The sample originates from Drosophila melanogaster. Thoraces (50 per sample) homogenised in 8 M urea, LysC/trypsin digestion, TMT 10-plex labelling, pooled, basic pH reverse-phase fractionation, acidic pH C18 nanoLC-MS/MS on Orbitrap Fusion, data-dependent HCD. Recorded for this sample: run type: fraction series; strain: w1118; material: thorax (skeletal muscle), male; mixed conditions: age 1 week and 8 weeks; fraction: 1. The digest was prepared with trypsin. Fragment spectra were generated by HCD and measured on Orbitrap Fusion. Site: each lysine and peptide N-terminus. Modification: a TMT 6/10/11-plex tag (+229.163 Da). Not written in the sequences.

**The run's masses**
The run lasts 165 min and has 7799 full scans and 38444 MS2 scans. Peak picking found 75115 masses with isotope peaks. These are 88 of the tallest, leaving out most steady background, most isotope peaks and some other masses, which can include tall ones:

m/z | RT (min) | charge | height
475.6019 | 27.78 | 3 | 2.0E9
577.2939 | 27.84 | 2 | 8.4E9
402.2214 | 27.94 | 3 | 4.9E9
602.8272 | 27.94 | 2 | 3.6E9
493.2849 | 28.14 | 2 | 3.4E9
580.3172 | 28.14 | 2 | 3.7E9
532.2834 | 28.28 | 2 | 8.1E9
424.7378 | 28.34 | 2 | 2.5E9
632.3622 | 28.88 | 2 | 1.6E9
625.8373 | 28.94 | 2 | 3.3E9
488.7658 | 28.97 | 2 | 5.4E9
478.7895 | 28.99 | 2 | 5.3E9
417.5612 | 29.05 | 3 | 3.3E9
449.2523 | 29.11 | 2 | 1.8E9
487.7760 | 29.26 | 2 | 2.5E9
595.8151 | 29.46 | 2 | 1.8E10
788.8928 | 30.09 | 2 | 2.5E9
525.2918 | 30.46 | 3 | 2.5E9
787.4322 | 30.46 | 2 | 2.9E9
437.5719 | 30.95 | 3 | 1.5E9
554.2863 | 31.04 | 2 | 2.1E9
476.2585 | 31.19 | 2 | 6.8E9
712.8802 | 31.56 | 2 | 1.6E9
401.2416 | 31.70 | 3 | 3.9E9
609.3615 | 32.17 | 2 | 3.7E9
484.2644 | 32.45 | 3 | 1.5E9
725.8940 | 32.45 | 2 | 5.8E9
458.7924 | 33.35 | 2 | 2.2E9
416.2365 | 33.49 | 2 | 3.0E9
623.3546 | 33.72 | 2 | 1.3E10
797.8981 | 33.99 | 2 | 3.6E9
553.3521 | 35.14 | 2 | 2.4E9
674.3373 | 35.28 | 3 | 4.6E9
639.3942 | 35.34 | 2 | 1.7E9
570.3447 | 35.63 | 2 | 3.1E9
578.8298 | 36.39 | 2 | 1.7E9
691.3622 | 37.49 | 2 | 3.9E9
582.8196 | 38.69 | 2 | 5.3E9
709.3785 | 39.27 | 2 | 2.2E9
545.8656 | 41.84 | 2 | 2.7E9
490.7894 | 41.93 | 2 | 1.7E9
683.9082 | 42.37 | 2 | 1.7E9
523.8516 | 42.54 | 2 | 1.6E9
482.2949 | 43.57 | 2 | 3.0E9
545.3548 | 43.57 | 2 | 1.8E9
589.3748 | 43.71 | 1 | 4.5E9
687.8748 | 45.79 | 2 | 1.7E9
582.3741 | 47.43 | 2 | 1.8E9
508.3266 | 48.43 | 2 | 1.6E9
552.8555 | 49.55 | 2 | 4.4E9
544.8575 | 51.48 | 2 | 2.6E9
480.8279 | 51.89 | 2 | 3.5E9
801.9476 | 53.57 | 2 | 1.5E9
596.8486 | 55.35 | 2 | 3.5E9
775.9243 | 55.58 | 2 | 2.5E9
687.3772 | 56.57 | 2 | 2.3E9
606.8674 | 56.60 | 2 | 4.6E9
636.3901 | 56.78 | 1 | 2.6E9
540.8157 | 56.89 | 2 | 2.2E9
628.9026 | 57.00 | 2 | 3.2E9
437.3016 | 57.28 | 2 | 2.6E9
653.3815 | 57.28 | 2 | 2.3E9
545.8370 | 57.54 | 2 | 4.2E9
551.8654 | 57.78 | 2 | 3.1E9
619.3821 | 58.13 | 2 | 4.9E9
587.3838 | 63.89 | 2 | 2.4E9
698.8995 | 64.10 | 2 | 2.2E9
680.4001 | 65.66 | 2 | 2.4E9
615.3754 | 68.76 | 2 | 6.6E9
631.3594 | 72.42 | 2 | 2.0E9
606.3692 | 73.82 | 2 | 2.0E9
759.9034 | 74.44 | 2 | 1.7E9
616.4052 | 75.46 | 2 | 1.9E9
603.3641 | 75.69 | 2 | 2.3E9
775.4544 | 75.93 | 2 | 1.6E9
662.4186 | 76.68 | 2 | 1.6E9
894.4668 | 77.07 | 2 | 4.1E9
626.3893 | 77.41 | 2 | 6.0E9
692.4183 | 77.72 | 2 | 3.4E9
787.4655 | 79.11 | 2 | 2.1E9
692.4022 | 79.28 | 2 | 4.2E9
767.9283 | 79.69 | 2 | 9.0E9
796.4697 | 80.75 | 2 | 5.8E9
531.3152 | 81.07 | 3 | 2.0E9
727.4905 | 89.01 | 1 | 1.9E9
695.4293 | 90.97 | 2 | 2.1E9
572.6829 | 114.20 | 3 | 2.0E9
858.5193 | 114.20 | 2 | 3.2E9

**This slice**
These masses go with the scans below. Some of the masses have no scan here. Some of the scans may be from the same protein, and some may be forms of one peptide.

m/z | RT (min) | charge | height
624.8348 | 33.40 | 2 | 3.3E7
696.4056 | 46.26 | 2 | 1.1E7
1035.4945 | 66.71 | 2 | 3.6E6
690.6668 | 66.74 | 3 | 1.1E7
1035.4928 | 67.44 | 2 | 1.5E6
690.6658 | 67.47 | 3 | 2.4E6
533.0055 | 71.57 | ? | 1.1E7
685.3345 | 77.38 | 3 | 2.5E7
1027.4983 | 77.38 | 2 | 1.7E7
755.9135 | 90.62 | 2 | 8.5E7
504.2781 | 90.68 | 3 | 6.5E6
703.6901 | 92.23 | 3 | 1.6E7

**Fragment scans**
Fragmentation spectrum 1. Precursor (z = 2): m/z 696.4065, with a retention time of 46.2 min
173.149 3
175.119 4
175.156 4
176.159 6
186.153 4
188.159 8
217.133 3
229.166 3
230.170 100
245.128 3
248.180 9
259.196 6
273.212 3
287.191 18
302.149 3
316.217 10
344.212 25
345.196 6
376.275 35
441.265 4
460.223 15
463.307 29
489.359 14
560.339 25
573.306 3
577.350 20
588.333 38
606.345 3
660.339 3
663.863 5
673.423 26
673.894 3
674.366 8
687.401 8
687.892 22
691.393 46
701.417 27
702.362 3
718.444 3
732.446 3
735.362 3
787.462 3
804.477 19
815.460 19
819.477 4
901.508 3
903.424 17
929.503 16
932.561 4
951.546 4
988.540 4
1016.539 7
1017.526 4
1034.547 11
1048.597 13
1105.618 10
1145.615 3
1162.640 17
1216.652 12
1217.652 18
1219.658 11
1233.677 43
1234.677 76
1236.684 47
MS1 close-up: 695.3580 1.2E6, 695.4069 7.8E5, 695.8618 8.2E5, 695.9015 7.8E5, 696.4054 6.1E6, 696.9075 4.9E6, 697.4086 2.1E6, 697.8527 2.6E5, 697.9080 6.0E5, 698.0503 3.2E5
Ions assigned: 217.13 = internal PF-CO | 230.17 = cleaved tag | 245.13 = internal PF | 259.20 = a1 | 287.19 = b1 | 302.15 = internal GPF | 316.22 = a2 | 344.21 = b2 | 376.28 = y1 | 441.27 = b3 | 463.31 = y2 | 560.34 = a4 | 577.35 = y3 | 588.33 = b4 | 673.42 = a5 | 674.37 = y4-NH3 | 687.40 = precursor-H2O²⁺ | 687.89 = precursor-NH3²⁺ | 691.39 = y4 | 701.42 = b5 | 787.46 = a6 | 804.48 = y5 | 815.46 = b6 | 901.51 = a7 | 929.50 = b7 | 951.55 = y6 | 988.54 = a8 | 1016.54 = b8 | 1048.60 = y7 | 1105.62 = y8
Suggested sequence: GGPFINNSK, confident
Source protein: Polycomb protein Scm (Scm, Q9VHA0)

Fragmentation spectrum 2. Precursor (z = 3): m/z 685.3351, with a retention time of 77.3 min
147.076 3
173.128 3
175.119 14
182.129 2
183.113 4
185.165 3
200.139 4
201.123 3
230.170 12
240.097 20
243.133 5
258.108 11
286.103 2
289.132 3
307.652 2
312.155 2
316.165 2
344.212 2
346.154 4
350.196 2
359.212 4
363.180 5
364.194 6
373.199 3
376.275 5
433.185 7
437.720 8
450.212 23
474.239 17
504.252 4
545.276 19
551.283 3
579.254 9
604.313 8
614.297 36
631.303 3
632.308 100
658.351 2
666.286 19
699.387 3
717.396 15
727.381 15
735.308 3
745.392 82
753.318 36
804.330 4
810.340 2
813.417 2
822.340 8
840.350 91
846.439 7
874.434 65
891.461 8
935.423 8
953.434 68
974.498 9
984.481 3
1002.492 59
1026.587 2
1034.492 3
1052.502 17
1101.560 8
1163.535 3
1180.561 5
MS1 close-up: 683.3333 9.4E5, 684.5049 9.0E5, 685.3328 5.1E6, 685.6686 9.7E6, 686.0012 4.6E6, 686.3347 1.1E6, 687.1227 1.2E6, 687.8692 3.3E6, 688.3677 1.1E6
Ions assigned: 173.13 = internal SI-CO | 175.12 = y1 | 183.11 = internal SI-H2O | 201.12 = internal SI | 230.17 = cleaved tag | 240.10 = internal EQ-H2O | 243.13 = internal IE | 258.11 = internal EQ | 289.13 = y2-NH3 | 346.15 = y3-NH3 | 359.21 = b1 | 363.18 = y3 | 433.19 = y4-NH3 | 450.21 = y4 | 474.24 = b2 | 545.28 = b3 | 579.25 = y5 | 604.31 = a4 | 614.30 = b4-H2O | 632.31 = b4 | 666.29 = y6 | 717.40 = a5 | 727.38 = b5-H2O | 735.31 = y7-H2O | 745.39 = b5 | 753.32 = y7 | 822.34 = y8-H2O | 840.35 = y8 | 846.44 = a6 | 874.43 = b6 | 935.42 = y9-H2O | 953.43 = y9 | 974.50 = a7 | 984.48 = b7-H2O | 1002.49 = b7 | 1034.49 = y10-H2O | 1052.50 = y10 | 1101.56 = b8 | 1163.54 = y11-NH3 | 1180.56 = y11
Suggested sequence: EDASIEQVLSSSESGMR, confident
Source protein: IP11925p (CT33083, Q9VBT8)

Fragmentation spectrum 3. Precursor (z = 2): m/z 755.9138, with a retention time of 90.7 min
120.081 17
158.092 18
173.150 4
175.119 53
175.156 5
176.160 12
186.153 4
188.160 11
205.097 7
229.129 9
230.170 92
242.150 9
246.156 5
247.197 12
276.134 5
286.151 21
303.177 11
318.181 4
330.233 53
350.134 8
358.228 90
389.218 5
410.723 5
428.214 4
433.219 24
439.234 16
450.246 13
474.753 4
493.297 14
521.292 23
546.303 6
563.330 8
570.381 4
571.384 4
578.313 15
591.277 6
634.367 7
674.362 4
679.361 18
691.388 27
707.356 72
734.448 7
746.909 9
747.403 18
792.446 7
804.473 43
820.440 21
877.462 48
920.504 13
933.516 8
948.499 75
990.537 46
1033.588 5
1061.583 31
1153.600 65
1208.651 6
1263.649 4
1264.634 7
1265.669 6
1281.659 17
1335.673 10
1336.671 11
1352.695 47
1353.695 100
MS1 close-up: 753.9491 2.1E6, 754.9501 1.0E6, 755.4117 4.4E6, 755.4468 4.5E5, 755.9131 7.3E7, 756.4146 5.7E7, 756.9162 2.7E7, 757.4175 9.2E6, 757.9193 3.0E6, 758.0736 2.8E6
Ions assigned: 120.08 = imm F | 158.09 = y1-NH3 | 175.12 = y1 | 205.10 = internal FG | 229.13 = y2-NH3 | 230.17 = cleaved tag | 242.15 = internal IGA | 246.16 = y2 | 276.13 = internal FGA | 286.15 = y3-NH3 | 303.18 = y3 | 318.18 = internal LFG | 330.23 = a1 | 350.13 = internal YGE | 358.23 = b1 | 389.22 = internal GALF | 433.22 = y4-NH3 | 450.25 = y4 | 493.30 = a2 | 521.29 = b2 | 546.30 = y5-NH3 | 563.33 = y5 | 578.31 = b3 | 634.37 = y6 | 674.36 = y7-NH3 | 679.36 = a4 | 691.39 = y7 | 707.36 = b4 | 746.91 = precursor-H2O²⁺ | 747.40 = precursor-NH3²⁺ | 792.45 = a5 | 804.47 = y8 | 820.44 = b5 | 877.46 = b6 | 920.50 = a7 | 933.52 = y9 | 948.50 = b7 | 990.54 = y10 | 1033.59 = a8 | 1061.58 = b8 | 1153.60 = y11 | 1208.65 = b9 | 1265.67 = b10
Suggested sequence: QYGEIGALFGAR, confident
Source protein: Rhythmically expressed gene 2 protein (Reg-2, Q94915)

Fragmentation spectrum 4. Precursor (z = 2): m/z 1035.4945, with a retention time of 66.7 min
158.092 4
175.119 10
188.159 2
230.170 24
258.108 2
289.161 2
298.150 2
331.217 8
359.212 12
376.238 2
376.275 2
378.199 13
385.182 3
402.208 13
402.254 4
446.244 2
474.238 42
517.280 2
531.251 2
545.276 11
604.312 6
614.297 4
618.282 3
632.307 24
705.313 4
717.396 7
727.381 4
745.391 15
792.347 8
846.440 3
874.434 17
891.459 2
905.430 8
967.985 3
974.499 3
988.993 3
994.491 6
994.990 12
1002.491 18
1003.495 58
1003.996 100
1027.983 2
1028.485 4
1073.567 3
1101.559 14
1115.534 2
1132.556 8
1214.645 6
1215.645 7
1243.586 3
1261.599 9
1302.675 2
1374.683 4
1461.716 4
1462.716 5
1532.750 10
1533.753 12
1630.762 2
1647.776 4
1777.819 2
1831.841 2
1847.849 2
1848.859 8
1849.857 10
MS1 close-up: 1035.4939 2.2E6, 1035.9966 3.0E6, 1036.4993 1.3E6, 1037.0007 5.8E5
Compared with scan 2, this peptide measures about 15.99 Da heavier. The peaks in common include scan 2's b2, b3, b4, b5, b6, b7, b8 and y1.
Ions assigned: 158.09 = y1-NH3 | 175.12 = y1 | 230.17 = cleaved tag | 331.22 = a1 | 359.21 = b1 | 402.21 = y4-CH4SO | 446.24 = a2 | 474.24 = b2 | 517.28 = a3 | 531.25 = y5-CH4SO | 545.28 = b3 | 604.31 = a4 | 614.30 = b4-H2O | 618.28 = y6-CH4SO | 632.31 = b4 | 705.31 = y7-CH4SO | 717.40 = a5 | 727.38 = b5-H2O | 745.39 = b5 | 792.35 = y8-CH4SO | 846.44 = a6 | 874.43 = b6 | 905.43 = y9-CH4SO | 974.50 = a7 | 1002.49 = b7 | 1003.50 = precursor-CH4SO²⁺ | 1004.00 = precursor-CH4SO²⁺ 13C | 1073.57 = a8 | 1101.56 = b8 | 1132.56 = y11-CH4SO | 1214.65 = b9 | 1215.65 = b9 13C | 1261.60 = y12-CH4SO | 1374.68 = y13-CH4SO | 1461.72 = y14-CH4SO | 1462.72 = y14-CH4SO 13C | 1532.75 = y15-CH4SO | 1533.75 = y15-CH4SO 13C | 1647.78 = y16-CH4SO
Suggested sequence: EDASIEQVLSSSESGM(ox)R, confident
Source protein: IP11925p (CT33083, Q9VBT8)

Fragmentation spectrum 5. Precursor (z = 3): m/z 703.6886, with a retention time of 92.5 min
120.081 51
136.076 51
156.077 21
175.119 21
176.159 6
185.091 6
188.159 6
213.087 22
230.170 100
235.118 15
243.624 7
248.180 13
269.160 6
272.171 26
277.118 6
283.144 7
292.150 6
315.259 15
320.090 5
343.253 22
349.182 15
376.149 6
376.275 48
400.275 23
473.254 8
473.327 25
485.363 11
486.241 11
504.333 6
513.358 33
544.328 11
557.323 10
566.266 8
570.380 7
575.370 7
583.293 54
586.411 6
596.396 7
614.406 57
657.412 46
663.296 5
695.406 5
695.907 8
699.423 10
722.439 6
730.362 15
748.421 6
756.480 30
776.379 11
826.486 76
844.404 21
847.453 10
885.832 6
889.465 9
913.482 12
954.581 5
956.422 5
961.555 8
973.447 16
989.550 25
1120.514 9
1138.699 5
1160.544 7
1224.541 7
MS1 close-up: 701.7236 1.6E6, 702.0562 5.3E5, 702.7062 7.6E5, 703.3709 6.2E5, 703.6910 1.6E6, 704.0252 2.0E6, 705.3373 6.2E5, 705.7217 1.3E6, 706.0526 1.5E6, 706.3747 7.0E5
Ions assigned: 120.08 = imm F | 136.08 = imm Y | 175.12 = y1 | 185.09 = internal PD-CO | 213.09 = internal PD | 230.17 = cleaved tag | 235.12 = internal PH | 243.62 = y4²⁺ | 277.12 = internal FE | 283.14 = y5-H2O²⁺ | 292.15 = y5²⁺ | 315.26 = a1 | 343.25 = b1 | 349.18 = y3 | 376.15 = internal PDY | 400.28 = b2 | 485.36 = a3 | 486.24 = y4 | 513.36 = b3 | 566.27 = y5-NH3 | 583.29 = y5 | 586.41 = a4 | 596.40 = b4-H2O | 614.41 = b4 | 730.36 = y6 | 826.49 = b6 | 844.40 = y7 | 956.42 = y8-NH3 | 961.56 = a7 | 973.45 = y8 | 989.55 = b7 | 1120.51 = y9
Suggested sequence: LGITPDYFENFPHSSR, confident
Source protein: Odorant binding protein c (Obp51a, Q7KE33)

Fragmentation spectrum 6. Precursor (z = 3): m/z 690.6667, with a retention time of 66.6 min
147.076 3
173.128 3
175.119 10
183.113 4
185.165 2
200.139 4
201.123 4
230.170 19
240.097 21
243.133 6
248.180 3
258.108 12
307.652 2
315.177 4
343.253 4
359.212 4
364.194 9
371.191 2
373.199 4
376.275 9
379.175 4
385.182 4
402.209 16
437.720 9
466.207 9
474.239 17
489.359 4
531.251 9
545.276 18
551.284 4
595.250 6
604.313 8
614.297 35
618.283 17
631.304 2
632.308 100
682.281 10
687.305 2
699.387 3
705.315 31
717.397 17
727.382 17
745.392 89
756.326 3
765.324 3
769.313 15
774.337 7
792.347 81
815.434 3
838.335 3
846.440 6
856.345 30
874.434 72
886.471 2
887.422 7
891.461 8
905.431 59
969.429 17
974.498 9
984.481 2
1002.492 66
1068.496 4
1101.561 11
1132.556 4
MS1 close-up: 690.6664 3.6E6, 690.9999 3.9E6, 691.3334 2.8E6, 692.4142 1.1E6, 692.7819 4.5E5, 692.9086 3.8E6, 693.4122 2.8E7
The same neutral mass as scan 4, in a different charge state and at about the same time. Shared peaks include that scan's b2, b3, b4, b5, b6, b7, b8 and y1.
Ions assigned: 173.13 = internal SI-CO | 175.12 = y1 | 183.11 = internal SI-H2O | 201.12 = internal SI | 230.17 = cleaved tag | 240.10 = internal EQ-H2O | 243.13 = internal IE | 258.11 = internal EQ | 315.18 = y3-CH4SO | 359.21 = b1 | 371.19 = internal IEQ | 379.18 = y3 | 402.21 = y4-CH4SO | 466.21 = y4 | 474.24 = b2 | 531.25 = y5-CH4SO | 545.28 = b3 | 595.25 = y5 | 604.31 = a4 | 614.30 = b4-H2O | 618.28 = y6-CH4SO | 632.31 = b4 | 682.28 = y6 | 705.32 = y7-CH4SO | 717.40 = a5 | 727.38 = b5-H2O | 745.39 = b5 | 769.31 = y7 | 792.35 = y8-CH4SO | 838.34 = y8-H2O | 846.44 = a6 | 856.35 = y8 | 874.43 = b6 | 905.43 = y9-CH4SO | 969.43 = y9 | 974.50 = a7 | 984.48 = b7-H2O | 1002.49 = b7 | 1068.50 = y10 | 1101.56 = b8 | 1132.56 = y11-CH4SO
Suggested sequence: EDASIEQVLSSSESGM(ox)R, confident
Source protein: IP11925p (CT33083, Q9VBT8)

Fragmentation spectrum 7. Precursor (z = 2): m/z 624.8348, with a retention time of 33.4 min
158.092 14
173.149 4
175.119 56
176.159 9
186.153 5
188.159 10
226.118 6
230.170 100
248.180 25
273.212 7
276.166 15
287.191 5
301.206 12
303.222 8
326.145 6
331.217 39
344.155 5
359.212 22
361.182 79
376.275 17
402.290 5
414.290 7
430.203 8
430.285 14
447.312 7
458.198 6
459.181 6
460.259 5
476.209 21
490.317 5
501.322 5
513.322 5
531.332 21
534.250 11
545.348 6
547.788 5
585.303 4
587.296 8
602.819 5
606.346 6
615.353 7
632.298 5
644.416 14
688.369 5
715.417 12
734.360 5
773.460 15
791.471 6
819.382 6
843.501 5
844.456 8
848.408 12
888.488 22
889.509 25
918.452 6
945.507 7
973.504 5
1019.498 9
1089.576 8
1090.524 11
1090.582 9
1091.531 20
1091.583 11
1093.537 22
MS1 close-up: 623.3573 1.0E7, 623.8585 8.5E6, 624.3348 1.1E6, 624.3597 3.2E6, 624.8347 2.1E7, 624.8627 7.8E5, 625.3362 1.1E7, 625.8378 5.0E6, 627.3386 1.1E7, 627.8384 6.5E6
Ions assigned: 158.09 = y1-NH3 | 175.12 = y1 | 230.17 = cleaved tag | 273.21 = a1 | 276.17 = y2 | 301.21 = b1 | 414.29 = b2 | 501.32 = b3 | 534.25 = y4 | 715.42 = b5 | 844.46 = b6 | 945.51 = a7 | 973.50 = b7
Suggested sequence: AISVDEETR, confident
Source protein: Tapas, isoform B (tapas, Q0E910)

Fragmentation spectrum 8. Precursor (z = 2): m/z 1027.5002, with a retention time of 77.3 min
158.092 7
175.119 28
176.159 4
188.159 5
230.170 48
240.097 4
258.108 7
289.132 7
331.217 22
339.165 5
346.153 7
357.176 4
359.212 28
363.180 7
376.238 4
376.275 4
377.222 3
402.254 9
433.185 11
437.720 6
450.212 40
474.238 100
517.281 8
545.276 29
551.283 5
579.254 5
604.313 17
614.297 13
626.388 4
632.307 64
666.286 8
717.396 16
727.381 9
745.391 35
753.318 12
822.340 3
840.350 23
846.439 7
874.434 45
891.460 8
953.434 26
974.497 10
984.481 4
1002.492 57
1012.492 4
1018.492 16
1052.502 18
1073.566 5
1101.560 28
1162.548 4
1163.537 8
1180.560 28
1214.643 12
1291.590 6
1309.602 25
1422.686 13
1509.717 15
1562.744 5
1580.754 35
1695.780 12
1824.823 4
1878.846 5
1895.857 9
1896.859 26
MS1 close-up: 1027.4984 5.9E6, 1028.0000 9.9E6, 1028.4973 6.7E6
Same neutral mass as scan 2, in a different charge state and at about the same time. Recurring here: that scan's y4, y5, y6, y7, y8, y9, y10 and y11.
Ions assigned: 158.09 = y1-NH3 | 175.12 = y1 | 230.17 = cleaved tag | 240.10 = internal EQ-H2O | 258.11 = internal EQ | 289.13 = y2-NH3 | 331.22 = a1 | 339.17 = internal EQV-H2O | 346.15 = y3-NH3 | 357.18 = internal EQV | 359.21 = b1 | 363.18 = y3 | 433.19 = y4-NH3 | 450.21 = y4 | 474.24 = b2 | 517.28 = a3 | 545.28 = b3 | 579.25 = y5 | 604.31 = a4 | 614.30 = b4-H2O | 632.31 = b4 | 666.29 = y6 | 717.40 = a5 | 727.38 = b5-H2O | 745.39 = b5 | 753.32 = y7 | 822.34 = y8-H2O | 840.35 = y8 | 846.44 = a6 | 874.43 = b6 | 953.43 = y9 | 974.50 = a7 | 984.48 = b7-H2O | 1002.49 = b7 | 1018.49 = precursor-H2O²⁺ | 1052.50 = y10 | 1073.57 = a8 | 1101.56 = b8 | 1162.55 = y11-H2O | 1163.54 = y11-NH3 | 1180.56 = y11 | 1214.64 = b9 | 1291.59 = y12-H2O | 1309.60 = y12 | 1422.69 = y13 | 1509.72 = y14 | 1562.74 = y15-H2O | 1580.75 = y15 | 1695.78 = y16
Suggested sequence: EDASIEQVLSSSESGMR, confident
Source protein: IP11925p (CT33083, Q9VBT8)

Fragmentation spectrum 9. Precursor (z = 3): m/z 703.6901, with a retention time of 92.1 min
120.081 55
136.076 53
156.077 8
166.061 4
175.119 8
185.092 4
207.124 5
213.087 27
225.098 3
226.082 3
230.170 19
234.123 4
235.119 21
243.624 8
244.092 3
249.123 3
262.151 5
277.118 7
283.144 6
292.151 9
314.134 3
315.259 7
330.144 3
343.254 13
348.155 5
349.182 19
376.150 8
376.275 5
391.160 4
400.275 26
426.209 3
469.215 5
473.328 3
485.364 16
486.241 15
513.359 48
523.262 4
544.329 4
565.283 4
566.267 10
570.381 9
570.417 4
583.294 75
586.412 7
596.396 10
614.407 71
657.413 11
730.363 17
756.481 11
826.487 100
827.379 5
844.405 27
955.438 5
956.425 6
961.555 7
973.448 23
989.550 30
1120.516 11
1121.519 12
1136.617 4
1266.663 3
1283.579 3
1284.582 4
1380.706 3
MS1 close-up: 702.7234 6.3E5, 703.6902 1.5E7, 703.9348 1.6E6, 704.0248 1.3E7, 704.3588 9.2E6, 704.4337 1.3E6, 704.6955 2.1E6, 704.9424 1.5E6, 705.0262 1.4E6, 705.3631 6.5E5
The same precursor as scan 5 and at about the same time. Recurring here: that scan's y4, y4²⁺, y5, y5²⁺, y6, y7, y8 and y9.
Ions assigned: 120.08 = imm F | 136.08 = imm Y | 175.12 = y1 | 185.09 = internal PD-CO | 207.12 = internal PH-CO | 213.09 = internal PD | 225.10 = internal HS | 226.08 = internal EN-H2O | 230.17 = cleaved tag | 235.12 = internal PH | 243.62 = y4²⁺ | 244.09 = internal EN | 249.12 = internal FE-CO | 262.15 = y2 | 277.12 = internal FE | 283.14 = y5-H2O²⁺ | 292.15 = y5²⁺ | 314.13 = internal TPD | 315.26 = a1 | 343.25 = b1 | 349.18 = y3 | 376.15 = internal PDY | 391.16 = internal FEN | 400.28 = b2 | 469.22 = y4-NH3 | 485.36 = a3 | 486.24 = y4 | 513.36 = b3 | 565.28 = y5-H2O | 566.27 = y5-NH3 | 583.29 = y5 | 586.41 = a4 | 596.40 = b4-H2O | 614.41 = b4 | 730.36 = y6 | 826.49 = b6 | 827.38 = y7-NH3 | 844.41 = y7 | 955.44 = y8-H2O | 956.43 = y8-NH3 | 961.56 = a7 | 973.45 = y8 | 989.55 = b7 | 1120.52 = y9 | 1121.52 = y9 13C | 1136.62 = b8 | 1283.58 = y10 | 1284.58 = y10 13C
Suggested sequence: LGITPDYFENFPHSSR, confident
Source protein: Odorant binding protein c (Obp51a, Q7KE33)

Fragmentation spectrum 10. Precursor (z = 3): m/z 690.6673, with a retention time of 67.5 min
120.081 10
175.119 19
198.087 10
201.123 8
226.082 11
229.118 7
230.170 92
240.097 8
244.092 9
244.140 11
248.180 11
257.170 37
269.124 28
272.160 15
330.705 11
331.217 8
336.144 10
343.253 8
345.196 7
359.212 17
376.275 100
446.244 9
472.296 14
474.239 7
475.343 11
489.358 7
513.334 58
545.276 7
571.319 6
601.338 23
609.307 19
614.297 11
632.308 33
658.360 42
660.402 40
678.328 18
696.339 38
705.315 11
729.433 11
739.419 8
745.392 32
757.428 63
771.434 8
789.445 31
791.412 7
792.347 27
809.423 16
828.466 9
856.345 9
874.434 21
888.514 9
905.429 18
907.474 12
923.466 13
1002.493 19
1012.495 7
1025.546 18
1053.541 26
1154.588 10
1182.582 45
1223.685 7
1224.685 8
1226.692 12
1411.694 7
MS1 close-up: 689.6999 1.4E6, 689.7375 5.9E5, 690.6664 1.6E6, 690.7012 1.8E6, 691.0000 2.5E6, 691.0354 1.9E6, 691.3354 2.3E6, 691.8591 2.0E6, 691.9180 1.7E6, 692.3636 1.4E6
Same precursor as scan 6. Recurring here: that scan's b2, b3, b4, b5, b6, b7, y1 and y8.
Ions assigned: 175.12 = y1 | 230.17 = cleaved tag | 331.22 = a1 | 359.21 = b1 | 446.24 = a2 | 474.24 = b2 | 545.28 = b3 | 614.30 = b4-H2O | 632.31 = b4 | 705.32 = y7-CH4SO | 745.39 = b5 | 792.35 = y8-CH4SO | 856.35 = y8 | 874.43 = b6 | 905.43 = y9-CH4SO | 1002.49 = b7
Suggested sequence: EDASIEQVLSSSESGM(ox)R, confident
Source protein: IP11925p (CT33083, Q9VBT8)

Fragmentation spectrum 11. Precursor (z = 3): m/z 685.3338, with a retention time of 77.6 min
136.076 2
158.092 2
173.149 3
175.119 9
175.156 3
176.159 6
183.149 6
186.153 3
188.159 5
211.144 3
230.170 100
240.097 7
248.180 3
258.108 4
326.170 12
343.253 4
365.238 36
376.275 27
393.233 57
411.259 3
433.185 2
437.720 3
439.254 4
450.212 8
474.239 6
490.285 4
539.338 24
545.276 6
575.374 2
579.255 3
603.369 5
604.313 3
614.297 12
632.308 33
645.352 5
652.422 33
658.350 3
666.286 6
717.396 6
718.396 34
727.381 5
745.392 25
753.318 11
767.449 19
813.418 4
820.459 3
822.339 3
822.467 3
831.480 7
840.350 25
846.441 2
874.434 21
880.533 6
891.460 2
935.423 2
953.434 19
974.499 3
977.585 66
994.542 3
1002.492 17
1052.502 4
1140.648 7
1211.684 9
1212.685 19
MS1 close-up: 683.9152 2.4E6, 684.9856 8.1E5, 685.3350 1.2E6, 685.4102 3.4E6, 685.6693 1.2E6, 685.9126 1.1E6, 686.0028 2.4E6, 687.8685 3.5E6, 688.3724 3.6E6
Same precursor as scan 2 and at about the same time. Shared peaks include scan 2's y1, y4, y5, y6, y7, y8, y9 and y10.
Ions assigned: 158.09 = y1-NH3 | 175.12 = y1 | 230.17 = cleaved tag | 433.19 = y4-NH3 | 450.21 = y4 | 474.24 = b2 | 545.28 = b3 | 579.26 = y5 | 604.31 = a4 | 614.30 = b4-H2O | 632.31 = b4 | 666.29 = y6 | 717.40 = a5 | 727.38 = b5-H2O | 745.39 = b5 | 753.32 = y7 | 822.34 = y8-H2O | 840.35 = y8 | 846.44 = a6 | 874.43 = b6 | 935.42 = y9-H2O | 953.43 = y9 | 974.50 = a7 | 1002.49 = b7 | 1052.50 = y10
Suggested sequence: EDASIEQVLSSSESGMR, confident
Source protein: IP11925p (CT33083, Q9VBT8)

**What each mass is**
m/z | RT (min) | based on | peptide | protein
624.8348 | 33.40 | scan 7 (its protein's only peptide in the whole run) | AISVDEETR | tapas (rests on one peptide)
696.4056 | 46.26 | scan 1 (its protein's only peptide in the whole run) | GGPFINNSK | Scm (rests on one peptide)
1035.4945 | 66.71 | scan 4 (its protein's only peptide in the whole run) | EDASIEQVLSSSESGM(ox)R | IP11925p (Q9VBT8) (rests on one peptide)
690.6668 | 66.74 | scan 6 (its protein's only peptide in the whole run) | EDASIEQVLSSSESGM(ox)R | IP11925p (Q9VBT8) (rests on one peptide)
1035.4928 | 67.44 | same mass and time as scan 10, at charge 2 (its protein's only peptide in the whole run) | EDASIEQVLSSSESGM(ox)R | IP11925p (Q9VBT8) (rests on one peptide)
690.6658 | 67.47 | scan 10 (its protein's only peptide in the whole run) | EDASIEQVLSSSESGM(ox)R | IP11925p (Q9VBT8) (rests on one peptide)
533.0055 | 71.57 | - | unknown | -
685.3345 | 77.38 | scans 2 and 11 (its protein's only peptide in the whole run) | EDASIEQVLSSSESGMR | IP11925p (Q9VBT8) (rests on one peptide)
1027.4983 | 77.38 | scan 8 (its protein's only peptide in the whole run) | EDASIEQVLSSSESGMR | IP11925p (Q9VBT8) (rests on one peptide)
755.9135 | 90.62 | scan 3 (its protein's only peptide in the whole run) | QYGEIGALFGAR | Reg-2 (rests on one peptide)
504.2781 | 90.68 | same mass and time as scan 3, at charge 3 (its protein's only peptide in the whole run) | QYGEIGALFGAR | Reg-2 (rests on one peptide)
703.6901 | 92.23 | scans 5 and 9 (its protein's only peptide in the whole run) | LGITPDYFENFPHSSR | Obp51a (rests on one peptide)